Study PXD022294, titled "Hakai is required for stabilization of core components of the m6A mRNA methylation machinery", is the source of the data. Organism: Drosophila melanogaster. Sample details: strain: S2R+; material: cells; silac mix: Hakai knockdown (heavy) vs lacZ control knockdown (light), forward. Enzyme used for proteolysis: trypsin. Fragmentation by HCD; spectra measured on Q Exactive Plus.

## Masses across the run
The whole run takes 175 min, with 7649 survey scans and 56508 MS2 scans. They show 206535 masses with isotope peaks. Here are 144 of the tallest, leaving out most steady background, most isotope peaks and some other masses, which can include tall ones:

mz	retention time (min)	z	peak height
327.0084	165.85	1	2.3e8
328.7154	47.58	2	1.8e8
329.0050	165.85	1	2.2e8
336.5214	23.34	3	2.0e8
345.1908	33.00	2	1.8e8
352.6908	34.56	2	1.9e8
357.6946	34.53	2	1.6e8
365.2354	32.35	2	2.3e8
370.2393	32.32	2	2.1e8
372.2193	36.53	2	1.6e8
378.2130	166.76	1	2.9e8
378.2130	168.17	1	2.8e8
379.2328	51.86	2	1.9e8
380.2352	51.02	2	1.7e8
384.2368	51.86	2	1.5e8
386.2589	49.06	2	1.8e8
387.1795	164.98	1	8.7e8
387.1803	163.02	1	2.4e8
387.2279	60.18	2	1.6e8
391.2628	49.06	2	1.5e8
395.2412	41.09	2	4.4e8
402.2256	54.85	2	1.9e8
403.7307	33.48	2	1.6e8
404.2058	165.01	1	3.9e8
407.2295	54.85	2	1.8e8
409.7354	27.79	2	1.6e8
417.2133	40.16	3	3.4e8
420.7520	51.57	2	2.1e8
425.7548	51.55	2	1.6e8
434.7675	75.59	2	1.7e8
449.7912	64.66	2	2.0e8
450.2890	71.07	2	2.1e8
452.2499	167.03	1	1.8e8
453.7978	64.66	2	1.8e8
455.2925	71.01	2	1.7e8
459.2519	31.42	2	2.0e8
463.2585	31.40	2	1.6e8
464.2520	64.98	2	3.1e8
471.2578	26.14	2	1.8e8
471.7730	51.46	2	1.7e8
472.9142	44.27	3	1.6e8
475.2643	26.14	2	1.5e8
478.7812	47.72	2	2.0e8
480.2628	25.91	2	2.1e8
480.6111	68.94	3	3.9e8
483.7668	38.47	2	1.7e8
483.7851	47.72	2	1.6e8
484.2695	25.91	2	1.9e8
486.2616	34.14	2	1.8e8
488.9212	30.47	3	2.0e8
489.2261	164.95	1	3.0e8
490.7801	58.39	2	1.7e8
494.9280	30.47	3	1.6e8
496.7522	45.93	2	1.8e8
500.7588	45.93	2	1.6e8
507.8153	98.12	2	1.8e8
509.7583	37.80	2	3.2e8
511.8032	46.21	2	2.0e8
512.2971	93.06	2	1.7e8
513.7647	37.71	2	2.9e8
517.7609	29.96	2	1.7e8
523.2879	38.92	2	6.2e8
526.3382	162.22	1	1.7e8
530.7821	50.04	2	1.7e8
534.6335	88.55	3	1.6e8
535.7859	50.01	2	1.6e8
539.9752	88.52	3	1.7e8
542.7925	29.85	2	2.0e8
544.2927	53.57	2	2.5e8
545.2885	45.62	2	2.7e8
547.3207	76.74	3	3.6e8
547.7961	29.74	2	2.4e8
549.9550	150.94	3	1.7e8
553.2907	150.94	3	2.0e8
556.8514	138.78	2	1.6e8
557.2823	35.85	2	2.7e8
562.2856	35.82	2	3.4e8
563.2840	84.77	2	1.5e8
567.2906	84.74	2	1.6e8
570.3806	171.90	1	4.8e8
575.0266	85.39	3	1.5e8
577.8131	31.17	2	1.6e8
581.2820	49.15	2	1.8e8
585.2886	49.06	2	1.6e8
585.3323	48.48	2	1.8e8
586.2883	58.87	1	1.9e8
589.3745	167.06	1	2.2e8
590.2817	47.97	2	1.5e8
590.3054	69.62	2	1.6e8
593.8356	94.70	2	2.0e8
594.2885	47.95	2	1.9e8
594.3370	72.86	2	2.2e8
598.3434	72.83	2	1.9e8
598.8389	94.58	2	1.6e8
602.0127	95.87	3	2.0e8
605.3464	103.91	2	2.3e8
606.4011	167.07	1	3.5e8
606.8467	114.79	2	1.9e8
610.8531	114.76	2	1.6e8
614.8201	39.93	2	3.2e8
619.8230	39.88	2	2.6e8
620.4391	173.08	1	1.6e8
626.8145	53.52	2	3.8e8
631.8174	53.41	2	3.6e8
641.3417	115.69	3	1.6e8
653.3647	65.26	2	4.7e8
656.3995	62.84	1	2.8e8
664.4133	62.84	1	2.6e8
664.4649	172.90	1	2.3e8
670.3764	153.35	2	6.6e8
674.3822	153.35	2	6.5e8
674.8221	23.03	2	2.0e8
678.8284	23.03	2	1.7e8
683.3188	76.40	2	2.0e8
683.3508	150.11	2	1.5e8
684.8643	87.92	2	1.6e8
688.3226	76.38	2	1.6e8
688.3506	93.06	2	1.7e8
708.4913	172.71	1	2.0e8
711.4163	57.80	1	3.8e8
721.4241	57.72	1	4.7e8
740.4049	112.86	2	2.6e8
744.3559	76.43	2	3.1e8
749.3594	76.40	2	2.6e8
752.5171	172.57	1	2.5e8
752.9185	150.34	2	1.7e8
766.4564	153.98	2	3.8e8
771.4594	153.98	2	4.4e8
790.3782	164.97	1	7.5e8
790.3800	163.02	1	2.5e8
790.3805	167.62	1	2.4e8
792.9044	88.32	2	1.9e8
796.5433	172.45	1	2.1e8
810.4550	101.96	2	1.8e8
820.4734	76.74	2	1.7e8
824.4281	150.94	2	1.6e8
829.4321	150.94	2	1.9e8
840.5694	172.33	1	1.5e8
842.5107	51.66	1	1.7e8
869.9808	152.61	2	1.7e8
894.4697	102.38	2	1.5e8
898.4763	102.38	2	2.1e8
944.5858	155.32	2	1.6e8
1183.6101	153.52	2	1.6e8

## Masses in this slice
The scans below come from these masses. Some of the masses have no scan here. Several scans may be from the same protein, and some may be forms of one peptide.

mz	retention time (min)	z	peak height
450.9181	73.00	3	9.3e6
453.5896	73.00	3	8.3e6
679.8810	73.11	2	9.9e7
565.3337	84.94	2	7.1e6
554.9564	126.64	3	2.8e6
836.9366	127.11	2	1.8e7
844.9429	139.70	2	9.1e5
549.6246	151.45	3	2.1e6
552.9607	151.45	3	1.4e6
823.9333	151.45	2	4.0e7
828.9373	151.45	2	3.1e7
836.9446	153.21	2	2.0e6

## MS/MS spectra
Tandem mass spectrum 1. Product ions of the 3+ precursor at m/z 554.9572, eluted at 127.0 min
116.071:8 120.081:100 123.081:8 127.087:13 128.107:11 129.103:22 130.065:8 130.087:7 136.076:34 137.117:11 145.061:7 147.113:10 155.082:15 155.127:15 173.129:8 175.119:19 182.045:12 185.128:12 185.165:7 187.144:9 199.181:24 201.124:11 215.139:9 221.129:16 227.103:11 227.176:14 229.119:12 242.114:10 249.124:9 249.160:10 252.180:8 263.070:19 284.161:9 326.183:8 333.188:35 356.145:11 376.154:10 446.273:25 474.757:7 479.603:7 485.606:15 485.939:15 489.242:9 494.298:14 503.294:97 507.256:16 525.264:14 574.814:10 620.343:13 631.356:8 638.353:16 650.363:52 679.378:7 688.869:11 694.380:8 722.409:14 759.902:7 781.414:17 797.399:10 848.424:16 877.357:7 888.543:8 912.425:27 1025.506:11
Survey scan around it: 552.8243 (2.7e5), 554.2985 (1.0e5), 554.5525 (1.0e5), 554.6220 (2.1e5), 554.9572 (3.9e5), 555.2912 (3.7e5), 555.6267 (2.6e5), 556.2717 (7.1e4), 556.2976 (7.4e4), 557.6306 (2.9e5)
What each peak is: 175.119 [y1], 333.188 [y3], 446.273 [y4], 503.294 [y5], 650.363 [y6], 797.399 [y7], 912.425 [y8], 1025.506 [y9], 759.902 [y14^2+], 145.061 [b2], 242.114 [b3], 525.264 [b6], 638.353 [b7], 848.424 [y8-CH4SO], 507.256 [b6-H2O], 620.343 [b7-H2O], 127.087 [internal GP-CO], 155.082 [internal GP], 173.129 [internal IS-CO], 199.181 [internal LI-CO], 201.124 [internal IS], 227.176 [internal LI], 229.119 [internal ID], 263.070 [internal DM(+15.99)], 284.161 [internal PSV], 376.154 [internal IDM(+15.99)], 489.242 [internal LIDM(+15.99)], 494.298 [internal PPSVL], 120.081 [imm. F]
Candidate: SGPPSVLIDM(+15.99)FGISAR
Posterior probability: 0.99
From: transketolase (Tkt, Q9VHN7)

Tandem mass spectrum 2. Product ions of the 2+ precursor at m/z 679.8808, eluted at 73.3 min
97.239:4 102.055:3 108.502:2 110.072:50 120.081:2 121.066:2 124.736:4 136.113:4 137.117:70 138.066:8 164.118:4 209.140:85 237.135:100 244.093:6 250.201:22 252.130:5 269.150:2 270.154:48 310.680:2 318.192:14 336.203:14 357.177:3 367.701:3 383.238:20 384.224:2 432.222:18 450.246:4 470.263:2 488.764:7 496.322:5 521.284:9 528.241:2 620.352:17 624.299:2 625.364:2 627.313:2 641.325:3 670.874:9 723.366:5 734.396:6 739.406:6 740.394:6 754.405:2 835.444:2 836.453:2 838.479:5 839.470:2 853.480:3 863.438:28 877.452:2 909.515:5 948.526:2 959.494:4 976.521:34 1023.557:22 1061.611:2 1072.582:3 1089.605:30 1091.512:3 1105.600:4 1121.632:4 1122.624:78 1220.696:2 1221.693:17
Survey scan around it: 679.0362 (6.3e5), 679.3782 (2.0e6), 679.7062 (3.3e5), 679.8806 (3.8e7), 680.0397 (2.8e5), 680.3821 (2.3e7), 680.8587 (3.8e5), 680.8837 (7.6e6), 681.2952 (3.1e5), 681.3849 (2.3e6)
What each peak is: 270.154 [y2], 383.238 [y3], 496.322 [y4], 625.364 [y5], 739.406 [y6], 838.479 [y7], 909.515 [y8], 1023.557 [y9], 1122.624 [y10], 1221.693 [y11], 237.135 [b2], 336.203 [b3], 450.246 [b4], 521.284 [b5], 620.352 [b6], 310.680 [b6^2+], 734.396 [b7], 367.701 [b7^2+], 863.438 [b8], 432.222 [b8^2+], 976.521 [b9], 488.764 [b9^2+], 1089.605 [b10], 1105.600 [y10-NH3], 318.192 [b3-H2O], 959.494 [b9-NH3], 1072.582 [b10-NH3], 209.140 [a2], 835.444 [a8], 948.526 [a9], 1061.611 [a10], 670.874 [prec-H2O^2+], 244.093 [internal NE], 250.201 [internal LK(+8.01)], 357.177 [internal NEI], 384.224 [internal VVNA], 470.263 [internal NEIL], 102.055 [imm. E], 110.072 [imm. H], 836.453 [a8 isotope]
Candidate: HVVNAVNEILK(+8.01)D
Posterior probability: 0.99
From: transketolase (Tkt, Q9VHN7)

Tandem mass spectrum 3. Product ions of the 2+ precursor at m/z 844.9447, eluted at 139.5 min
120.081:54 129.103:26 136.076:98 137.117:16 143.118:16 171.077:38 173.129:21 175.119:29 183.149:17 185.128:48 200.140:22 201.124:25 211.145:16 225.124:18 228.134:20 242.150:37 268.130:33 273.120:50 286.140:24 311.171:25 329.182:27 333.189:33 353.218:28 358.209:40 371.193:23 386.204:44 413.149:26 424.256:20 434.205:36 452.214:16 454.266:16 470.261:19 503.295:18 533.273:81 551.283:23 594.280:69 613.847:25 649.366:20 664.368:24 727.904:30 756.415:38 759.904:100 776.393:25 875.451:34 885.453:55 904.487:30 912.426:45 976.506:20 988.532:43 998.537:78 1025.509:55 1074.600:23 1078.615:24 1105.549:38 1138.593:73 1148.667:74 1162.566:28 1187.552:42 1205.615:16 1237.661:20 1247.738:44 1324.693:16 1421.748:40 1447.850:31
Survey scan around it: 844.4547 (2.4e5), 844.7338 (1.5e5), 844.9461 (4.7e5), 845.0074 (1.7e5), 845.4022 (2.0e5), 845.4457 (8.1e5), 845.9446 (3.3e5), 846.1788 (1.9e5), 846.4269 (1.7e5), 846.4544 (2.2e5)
Against scan 1, this peptide measures about 26.03 Da heavier. The peaks in common include scan 1's y1, y3, y5, y8, y9 and y14^2+. Moved by the same mass: that scan's b6 to 551.283, b7 to 664.368.
What each peak is: 175.119 [y1], 333.189 [y3], 503.295 [y5], 912.426 [y8], 1025.509 [y9], 1138.593 [y10], 1237.661 [y11], 1324.693 [y12], 1421.748 [y13], 759.904 [y14^2+], 171.077 [b2], 268.130 [b3], 452.214 [b5], 551.283 [b6], 664.368 [b7], 1074.600 [y10-CH4SO], 727.904 [y14-CH4SO^2+], 434.205 [b5-H2O], 533.273 [b6-H2O], 329.182 [internal GISA], 120.081 [imm. F]
Candidate: (+26.02)-SGPPSVLIDM(+15.99)FGISAR
Posterior probability: 0.85
Could also be: another sequence or form, 0.15
From: transketolase (Tkt, Q9VHN7)

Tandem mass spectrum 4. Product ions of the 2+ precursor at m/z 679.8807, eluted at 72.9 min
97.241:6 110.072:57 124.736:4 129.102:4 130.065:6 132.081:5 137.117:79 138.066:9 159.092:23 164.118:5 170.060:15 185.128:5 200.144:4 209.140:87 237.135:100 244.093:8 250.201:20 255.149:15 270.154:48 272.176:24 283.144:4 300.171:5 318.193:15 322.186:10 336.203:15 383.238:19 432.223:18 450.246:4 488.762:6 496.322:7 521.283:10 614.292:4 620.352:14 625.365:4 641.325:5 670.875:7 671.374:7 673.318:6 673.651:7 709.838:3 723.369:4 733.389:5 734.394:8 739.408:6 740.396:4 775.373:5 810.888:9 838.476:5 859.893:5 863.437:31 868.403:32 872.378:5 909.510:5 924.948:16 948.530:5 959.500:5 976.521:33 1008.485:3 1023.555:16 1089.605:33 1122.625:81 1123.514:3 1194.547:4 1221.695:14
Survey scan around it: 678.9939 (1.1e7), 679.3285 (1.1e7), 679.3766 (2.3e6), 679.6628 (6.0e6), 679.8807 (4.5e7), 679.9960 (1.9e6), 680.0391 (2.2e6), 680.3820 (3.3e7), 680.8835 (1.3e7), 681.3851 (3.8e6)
Same precursor as scan 2 and at about the same time. The peaks in common include that scan's y4, y5, y6, y7, y8, y9, y10 and y11.
What each peak is: 270.154 [y2], 383.238 [y3], 496.322 [y4], 625.365 [y5], 739.408 [y6], 838.476 [y7], 909.510 [y8], 1023.555 [y9], 1122.625 [y10], 1221.695 [y11], 237.135 [b2], 336.203 [b3], 450.246 [b4], 521.283 [b5], 620.352 [b6], 734.394 [b7], 863.437 [b8], 432.223 [b8^2+], 976.521 [b9], 488.762 [b9^2+], 1089.605 [b10], 318.193 [b3-H2O], 959.500 [b9-NH3], 209.140 [a2], 948.530 [a9], 670.875 [prec-H2O^2+], 244.093 [internal NE], 250.201 [internal LK(+8.01)], 110.072 [imm. H], 671.374 [prec-H2O^2+ isotope]
Candidate: HVVNAVNEILK(+8.01)D
Posterior probability: 0.99
From: transketolase (Tkt, Q9VHN7)

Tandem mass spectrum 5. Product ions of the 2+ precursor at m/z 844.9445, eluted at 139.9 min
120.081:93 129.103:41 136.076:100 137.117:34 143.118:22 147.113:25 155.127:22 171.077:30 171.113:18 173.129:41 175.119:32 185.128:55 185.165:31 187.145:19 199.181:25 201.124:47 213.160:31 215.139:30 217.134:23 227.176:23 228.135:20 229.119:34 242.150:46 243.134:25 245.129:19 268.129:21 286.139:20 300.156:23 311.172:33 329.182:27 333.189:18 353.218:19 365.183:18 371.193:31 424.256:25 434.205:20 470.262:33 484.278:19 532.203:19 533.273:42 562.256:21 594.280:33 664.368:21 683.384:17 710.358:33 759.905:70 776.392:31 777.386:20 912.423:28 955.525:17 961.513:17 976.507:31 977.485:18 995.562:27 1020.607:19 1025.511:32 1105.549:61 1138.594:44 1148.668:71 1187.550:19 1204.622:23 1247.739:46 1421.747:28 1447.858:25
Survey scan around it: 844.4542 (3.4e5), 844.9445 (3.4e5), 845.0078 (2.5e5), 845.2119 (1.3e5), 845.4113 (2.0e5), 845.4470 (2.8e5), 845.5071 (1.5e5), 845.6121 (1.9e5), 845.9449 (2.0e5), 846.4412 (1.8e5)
The same precursor as scan 3 and at about the same time. Shared peaks include that scan's b7, y1, y3, y8, y9, y10, y13 and y14^2+.
What each peak is: 175.119 [y1], 333.189 [y3], 912.423 [y8], 1025.511 [y9], 1138.594 [y10], 1421.747 [y13], 759.905 [y14^2+], 171.077 [b2], 268.129 [b3], 365.183 [b4], 664.368 [b7], 961.513 [y9-CH4SO], 434.205 [b5-H2O], 533.273 [b6-H2O], 329.182 [internal GISA], 120.081 [imm. F]
Candidate: (+26.02)-SGPPSVLIDM(+15.99)FGISAR
Posterior probability: 0.85
Could also be: another sequence or form, 0.15
From: transketolase (Tkt, Q9VHN7)

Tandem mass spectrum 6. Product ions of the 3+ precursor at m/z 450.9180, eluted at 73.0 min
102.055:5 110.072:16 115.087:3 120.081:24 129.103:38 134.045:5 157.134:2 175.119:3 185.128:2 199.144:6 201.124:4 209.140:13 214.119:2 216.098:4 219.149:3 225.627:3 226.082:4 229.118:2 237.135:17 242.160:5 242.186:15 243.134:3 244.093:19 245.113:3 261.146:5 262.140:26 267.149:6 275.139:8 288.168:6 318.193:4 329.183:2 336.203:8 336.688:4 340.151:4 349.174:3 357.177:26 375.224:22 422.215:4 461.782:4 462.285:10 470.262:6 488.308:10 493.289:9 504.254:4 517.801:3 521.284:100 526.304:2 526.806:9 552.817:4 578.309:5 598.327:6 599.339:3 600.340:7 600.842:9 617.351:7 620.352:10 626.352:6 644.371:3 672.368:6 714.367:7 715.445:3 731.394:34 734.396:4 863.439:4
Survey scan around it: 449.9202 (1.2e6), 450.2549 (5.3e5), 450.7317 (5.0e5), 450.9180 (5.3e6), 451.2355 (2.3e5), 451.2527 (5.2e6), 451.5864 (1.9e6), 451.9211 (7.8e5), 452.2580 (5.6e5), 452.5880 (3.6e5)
Compared with scan 4, this peptide measures about 8.01 Da lighter. Recurring here: scan 4's b2, b3, b5, b6, b7 and b8. Shifted by that mass: scan 4's y2 to 262.140, y3 to 375.224, y4 to 488.308, y5 to 617.351, y6 to 731.394.
What each peak is: 134.045 [y1], 262.140 [y2], 375.224 [y3], 488.308 [y4], 617.351 [y5], 731.394 [y6], 237.135 [b2], 336.203 [b3], 225.627 [b4^2+], 521.284 [b5], 261.146 [b5^2+], 620.352 [b6], 734.396 [b7], 863.439 [b8], 245.113 [y2-NH3], 599.339 [y5-H2O], 714.367 [y6-NH3], 318.193 [b3-H2O], 504.254 [b5-NH3], 600.842 [b11-NH3^2+], 209.140 [a2], 493.289 [a5], 199.144 [internal VV], 214.119 [internal VN], 216.098 [internal NE-CO], 226.082 [internal NE-H2O], 242.186 [internal LK], 243.134 [internal EI], 244.093 [internal NE], 357.177 [internal NEI], 470.262 [internal NEIL], 102.055 [imm. E], 110.072 [imm. H]
Candidate: HVVNAVNEILKD
Posterior probability: 0.99
From: transketolase (Tkt, Q9VHN7)

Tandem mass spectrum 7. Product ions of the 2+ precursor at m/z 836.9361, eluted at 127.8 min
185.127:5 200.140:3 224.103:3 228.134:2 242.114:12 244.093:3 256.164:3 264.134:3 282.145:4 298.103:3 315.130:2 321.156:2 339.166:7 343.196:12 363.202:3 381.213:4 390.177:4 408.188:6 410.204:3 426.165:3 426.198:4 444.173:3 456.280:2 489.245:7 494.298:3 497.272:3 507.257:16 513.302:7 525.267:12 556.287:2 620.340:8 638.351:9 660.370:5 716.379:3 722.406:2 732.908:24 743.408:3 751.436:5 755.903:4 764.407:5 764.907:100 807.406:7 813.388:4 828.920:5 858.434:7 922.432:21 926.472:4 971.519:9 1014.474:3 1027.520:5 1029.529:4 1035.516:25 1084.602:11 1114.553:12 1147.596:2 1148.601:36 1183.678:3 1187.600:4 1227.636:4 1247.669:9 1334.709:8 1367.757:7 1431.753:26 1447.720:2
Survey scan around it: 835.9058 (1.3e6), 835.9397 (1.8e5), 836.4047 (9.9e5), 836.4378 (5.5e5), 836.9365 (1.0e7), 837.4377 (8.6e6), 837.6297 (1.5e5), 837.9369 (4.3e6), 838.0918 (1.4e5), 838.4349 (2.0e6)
Against scan 1, this peptide measures about 10.01 Da heavier. Recurring here: scan 1's b3, b6 and b7. Moved by the same mass: that scan's y1 to 185.127, y3 to 343.196, y4 to 456.280, y5 to 513.302, y6 to 660.370.
What each peak is: 185.127 [y1], 256.164 [y2], 343.196 [y3], 456.280 [y4], 513.302 [y5], 660.370 [y6], 807.406 [y7], 922.432 [y8], 1035.516 [y9], 1148.601 [y10], 1247.669 [y11], 1334.709 [y12], 1431.753 [y13], 716.379 [y13^2+], 764.907 [y14^2+], 242.114 [b3], 339.166 [b4], 426.198 [b5], 525.267 [b6], 638.351 [b7], 751.436 [b8], 743.408 [y7-CH4SO], 858.434 [y8-CH4SO], 971.519 [y9-CH4SO], 1084.602 [y10-CH4SO], 1183.678 [y11-CH4SO], 1367.757 [y13-CH4SO], 732.908 [y14-CH4SO^2+], 755.903 [y14-H2O^2+], 224.103 [b3-H2O], 321.156 [b4-H2O], 408.188 [b5-H2O], 507.257 [b6-H2O], 620.340 [b7-H2O], 497.272 [a6], 264.134 [internal PPS-H2O], 282.145 [internal PPS], 381.213 [internal PPSV], 494.298 [internal PPSVL]
Candidate: SGPPSVLIDM(+15.99)FGISAR(+10.01)
Posterior probability: 0.99
From: transketolase (Tkt, Q9VHN7)

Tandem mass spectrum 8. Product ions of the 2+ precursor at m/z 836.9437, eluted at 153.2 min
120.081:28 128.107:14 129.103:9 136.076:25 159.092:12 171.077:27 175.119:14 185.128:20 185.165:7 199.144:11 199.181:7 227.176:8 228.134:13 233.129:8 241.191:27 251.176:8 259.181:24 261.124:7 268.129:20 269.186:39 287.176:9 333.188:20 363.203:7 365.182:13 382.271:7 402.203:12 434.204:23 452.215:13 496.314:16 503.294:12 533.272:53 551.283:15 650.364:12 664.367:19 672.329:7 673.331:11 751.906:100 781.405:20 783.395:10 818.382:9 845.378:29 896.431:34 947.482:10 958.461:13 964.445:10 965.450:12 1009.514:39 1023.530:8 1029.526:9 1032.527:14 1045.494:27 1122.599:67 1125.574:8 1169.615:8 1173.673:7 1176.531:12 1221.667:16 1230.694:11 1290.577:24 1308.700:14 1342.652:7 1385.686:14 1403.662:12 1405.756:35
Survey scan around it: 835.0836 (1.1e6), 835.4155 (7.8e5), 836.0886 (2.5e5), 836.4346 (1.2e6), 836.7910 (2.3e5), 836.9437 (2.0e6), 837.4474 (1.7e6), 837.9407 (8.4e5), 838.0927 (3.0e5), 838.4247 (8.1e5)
Against scan 5, the neutral mass is about 16.00 Da lighter. Shared peaks include scan 5's b2, b3, b4, b7, y1 and y3. Moved by the same mass, divided by the ion's charge: that scan's y8 to 896.431, y9 to 1009.514, y10 to 1122.599, y13 to 1405.756, y14^2+ to 751.906.
What each peak is: 175.119 [y1], 333.188 [y3], 503.294 [y5], 650.364 [y6], 781.405 [y7], 896.431 [y8], 1009.514 [y9], 1122.599 [y10], 1221.667 [y11], 1308.700 [y12], 1405.756 [y13], 751.906 [y14^2+], 171.077 [b2], 268.129 [b3], 365.182 [b4], 452.215 [b5], 551.283 [b6], 664.367 [b7], 434.204 [b5-H2O], 533.272 [b6-H2O], 199.181 [internal LI-CO], 227.176 [internal LI], 120.081 [imm. F]
Candidate: (+26.02)-SGPPSVLIDMFGISAR
Posterior probability: 0.90
From: transketolase (Tkt, Q9VHN7)

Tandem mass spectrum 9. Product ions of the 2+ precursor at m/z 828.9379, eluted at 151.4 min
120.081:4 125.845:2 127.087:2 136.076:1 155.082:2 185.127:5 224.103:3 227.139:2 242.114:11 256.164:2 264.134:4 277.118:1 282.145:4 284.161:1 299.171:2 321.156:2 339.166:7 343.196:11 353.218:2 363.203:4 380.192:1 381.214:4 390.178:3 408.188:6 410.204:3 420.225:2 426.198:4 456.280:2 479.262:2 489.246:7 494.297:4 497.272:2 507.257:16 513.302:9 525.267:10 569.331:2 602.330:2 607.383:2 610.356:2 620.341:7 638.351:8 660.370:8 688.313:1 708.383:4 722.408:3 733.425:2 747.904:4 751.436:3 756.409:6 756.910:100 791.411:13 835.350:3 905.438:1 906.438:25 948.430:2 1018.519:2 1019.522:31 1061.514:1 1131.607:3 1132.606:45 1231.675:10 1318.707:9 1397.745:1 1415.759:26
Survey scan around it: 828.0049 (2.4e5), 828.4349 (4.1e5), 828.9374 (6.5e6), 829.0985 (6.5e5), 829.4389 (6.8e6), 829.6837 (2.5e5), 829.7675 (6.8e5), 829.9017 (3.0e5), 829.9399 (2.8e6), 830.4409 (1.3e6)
Relative to scan 7, the neutral mass is about 16.00 Da lighter. Shared peaks include scan 7's b7, b8, y1, y2, y3, y4, y5 and y6. Shifted by that mass: scan 7's y7 to 791.411, y8 to 906.438, y9 to 1019.522, y10 to 1132.606, y11 to 1231.675.
What each peak is: 185.127 [y1], 256.164 [y2], 343.196 [y3], 456.280 [y4], 513.302 [y5], 660.370 [y6], 791.411 [y7], 906.438 [y8], 1019.522 [y9], 1132.606 [y10], 1231.675 [y11], 1318.707 [y12], 1415.759 [y13], 708.383 [y13^2+], 756.910 [y14^2+], 242.114 [b3], 339.166 [b4], 426.198 [b5], 525.267 [b6], 638.351 [b7], 751.436 [b8], 1397.745 [y13-H2O], 747.904 [y14-H2O^2+], 224.103 [b3-H2O], 321.156 [b4-H2O], 408.188 [b5-H2O], 507.257 [b6-H2O], 620.341 [b7-H2O], 733.425 [b8-H2O], 497.272 [a6], 610.356 [a7], 127.087 [internal GP-CO], 155.082 [internal GP], 264.134 [internal PPS-H2O], 282.145 [internal PPS], 284.161 [internal PSV], 381.214 [internal PPSV], 494.297 [internal PPSVL], 607.383 [internal PPSVLI], 120.081 [imm. F]
Candidate: SGPPSVLIDMFGISAR(+10.01)
Posterior probability: 0.99
From: transketolase (Tkt, Q9VHN7)

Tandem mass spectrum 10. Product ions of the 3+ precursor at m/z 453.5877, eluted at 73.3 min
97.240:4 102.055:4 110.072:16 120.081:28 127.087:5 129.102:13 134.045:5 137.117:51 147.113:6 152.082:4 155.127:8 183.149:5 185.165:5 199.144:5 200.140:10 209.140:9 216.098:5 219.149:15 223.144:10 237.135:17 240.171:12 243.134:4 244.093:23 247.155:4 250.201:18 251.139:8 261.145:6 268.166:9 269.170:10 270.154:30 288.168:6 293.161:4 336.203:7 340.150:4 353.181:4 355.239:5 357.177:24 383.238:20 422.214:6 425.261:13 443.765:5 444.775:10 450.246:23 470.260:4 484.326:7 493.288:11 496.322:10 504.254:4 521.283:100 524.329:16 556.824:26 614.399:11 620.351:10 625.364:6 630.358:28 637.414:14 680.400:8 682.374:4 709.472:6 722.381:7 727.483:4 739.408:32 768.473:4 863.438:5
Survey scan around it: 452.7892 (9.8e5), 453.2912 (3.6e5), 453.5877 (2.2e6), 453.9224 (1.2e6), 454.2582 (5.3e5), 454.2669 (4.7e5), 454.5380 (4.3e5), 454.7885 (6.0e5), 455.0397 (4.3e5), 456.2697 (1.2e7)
The same neutral mass as scan 4, in a different charge state and at about the same time. Recurring here: that scan's b5, b6, b8, y2, y3, y4, y5 and y6.
What each peak is: 134.045 [y1], 270.154 [y2], 383.238 [y3], 496.322 [y4], 625.364 [y5], 739.408 [y6], 237.135 [b2], 336.203 [b3], 450.246 [b4], 521.283 [b5], 261.145 [b5^2+], 620.351 [b6], 863.438 [b8], 722.381 [y6-NH3], 504.254 [b5-NH3], 209.140 [a2], 493.288 [a5], 357.177 [internal NEI], 470.260 [internal NEIL], 102.055 [imm. E], 110.072 [imm. H]
Candidate: HVVNAVNEILK(+8.01)D
Posterior probability: 0.90
From: transketolase (Tkt, Q9VHN7)

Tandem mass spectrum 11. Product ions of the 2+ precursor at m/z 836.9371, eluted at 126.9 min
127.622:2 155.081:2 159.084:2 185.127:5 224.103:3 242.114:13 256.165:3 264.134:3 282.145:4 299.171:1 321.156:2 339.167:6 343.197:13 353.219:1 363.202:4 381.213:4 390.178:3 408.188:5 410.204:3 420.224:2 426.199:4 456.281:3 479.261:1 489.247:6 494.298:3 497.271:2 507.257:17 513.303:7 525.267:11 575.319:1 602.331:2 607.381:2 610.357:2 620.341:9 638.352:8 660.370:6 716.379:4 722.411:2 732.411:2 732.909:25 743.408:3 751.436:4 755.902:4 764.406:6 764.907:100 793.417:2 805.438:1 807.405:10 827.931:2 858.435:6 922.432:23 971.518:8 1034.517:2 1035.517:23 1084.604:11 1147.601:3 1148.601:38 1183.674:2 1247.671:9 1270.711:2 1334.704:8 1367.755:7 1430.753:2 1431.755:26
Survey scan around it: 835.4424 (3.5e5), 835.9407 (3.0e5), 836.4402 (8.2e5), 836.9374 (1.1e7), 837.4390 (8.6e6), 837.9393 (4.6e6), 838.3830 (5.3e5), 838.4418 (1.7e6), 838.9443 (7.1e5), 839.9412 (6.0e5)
The same precursor as scan 7. Recurring here: that scan's y8, y9, y10, y11, y12, y13, y13^2+ and y14^2+.
What each peak is: 185.127 [y1], 256.165 [y2], 343.197 [y3], 456.281 [y4], 513.303 [y5], 660.370 [y6], 807.405 [y7], 922.432 [y8], 1035.517 [y9], 1148.601 [y10], 1247.671 [y11], 1334.704 [y12], 1431.755 [y13], 716.379 [y13^2+], 764.907 [y14^2+], 793.417 [y15^2+], 242.114 [b3], 339.167 [b4], 426.199 [b5], 525.267 [b6], 638.352 [b7], 751.436 [b8], 743.408 [y7-CH4SO], 858.435 [y8-CH4SO], 971.518 [y9-CH4SO], 1084.604 [y10-CH4SO], 1183.674 [y11-CH4SO], 1270.711 [y12-CH4SO], 1367.755 [y13-CH4SO], 732.909 [y14-CH4SO^2+], 755.902 [y14-H2O^2+], 224.103 [b3-H2O], 321.156 [b4-H2O], 408.188 [b5-H2O], 507.257 [b6-H2O], 620.341 [b7-H2O], 497.271 [a6], 610.357 [a7], 827.931 [prec-H2O^2+], 155.081 [internal GP], 264.134 [internal PPS-H2O], 282.145 [internal PPS], 381.213 [internal PPSV], 494.298 [internal PPSVL], 607.381 [internal PPSVLI]
Candidate: SGPPSVLIDM(+15.99)FGISAR(+10.01)
Posterior probability: 0.99
From: transketolase (Tkt, Q9VHN7)

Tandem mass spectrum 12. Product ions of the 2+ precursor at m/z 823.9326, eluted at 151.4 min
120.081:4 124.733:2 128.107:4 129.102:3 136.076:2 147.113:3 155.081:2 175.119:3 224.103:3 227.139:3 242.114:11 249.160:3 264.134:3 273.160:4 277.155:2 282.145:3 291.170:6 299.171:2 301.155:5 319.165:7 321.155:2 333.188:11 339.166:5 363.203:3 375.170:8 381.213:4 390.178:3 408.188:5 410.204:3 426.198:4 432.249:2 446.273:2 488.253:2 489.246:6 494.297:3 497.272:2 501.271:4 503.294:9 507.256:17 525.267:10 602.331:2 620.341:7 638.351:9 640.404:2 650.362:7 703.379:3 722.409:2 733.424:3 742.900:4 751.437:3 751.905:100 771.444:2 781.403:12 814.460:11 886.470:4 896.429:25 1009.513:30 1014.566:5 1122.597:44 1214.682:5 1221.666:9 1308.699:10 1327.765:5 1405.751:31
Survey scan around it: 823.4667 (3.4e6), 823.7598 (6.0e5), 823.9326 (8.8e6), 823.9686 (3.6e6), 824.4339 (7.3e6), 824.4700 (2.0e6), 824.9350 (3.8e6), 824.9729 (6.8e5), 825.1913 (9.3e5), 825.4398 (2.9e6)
Relative to scan 9, this peptide measures about 10.01 Da lighter. Recurring here: that scan's b3, b4, b5, b6, b7 and b8. Shifted by that mass: scan 9's y1 to 175.119, y3 to 333.188, y4 to 446.273, y5 to 503.294, y6 to 650.362.
What each peak is: 175.119 [y1], 333.188 [y3], 446.273 [y4], 503.294 [y5], 650.362 [y6], 781.403 [y7], 896.429 [y8], 1009.513 [y9], 1122.597 [y10], 1221.666 [y11], 1308.699 [y12], 1405.751 [y13], 703.379 [y13^2+], 751.905 [y14^2+], 242.114 [b3], 339.166 [b4], 426.198 [b5], 525.267 [b6], 638.351 [b7], 751.437 [b8], 602.331 [y11-H2O^2+], 742.900 [y14-H2O^2+], 224.103 [b3-H2O], 321.155 [b4-H2O], 408.188 [b5-H2O], 507.256 [b6-H2O], 620.341 [b7-H2O], 733.424 [b8-H2O], 497.272 [a6], 155.081 [internal GP], 264.134 [internal PPS-H2O], 282.145 [internal PPS], 381.213 [internal PPSV], 494.297 [internal PPSVL], 120.081 [imm. F]
Candidate: SGPPSVLIDMFGISAR
Posterior probability: 0.99
From: transketolase (Tkt, Q9VHN7)

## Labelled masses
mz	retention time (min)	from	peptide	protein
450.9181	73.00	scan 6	HVVNAVNEILKD	Tkt
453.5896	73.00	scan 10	HVVNAVNEILK(+8.01)D	Tkt
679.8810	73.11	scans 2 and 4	HVVNAVNEILK(+8.01)D	Tkt
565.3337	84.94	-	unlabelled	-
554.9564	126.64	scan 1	SGPPSVLIDM(+15.99)FGISAR	Tkt
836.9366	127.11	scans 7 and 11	SGPPSVLIDM(+15.99)FGISAR(+10.01)	Tkt
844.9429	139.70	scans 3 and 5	(+26.02)-SGPPSVLIDM(+15.99)FGISAR	Tkt
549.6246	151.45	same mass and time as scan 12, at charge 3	SGPPSVLIDMFGISAR	Tkt
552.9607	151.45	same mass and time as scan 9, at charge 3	SGPPSVLIDMFGISAR(+10.01)	Tkt
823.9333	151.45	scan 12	SGPPSVLIDMFGISAR	Tkt
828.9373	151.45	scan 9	SGPPSVLIDMFGISAR(+10.01)	Tkt
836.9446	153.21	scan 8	(+26.02)-SGPPSVLIDMFGISAR	Tkt

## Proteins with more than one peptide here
- Scans 1, 2, 3, 4, 5, 6, 7, 8, 9, 10, 11 and 12: 2 peptides of transketolase (Tkt, Q9VHN7). These scans cover residues 599-626 of its 626 residues.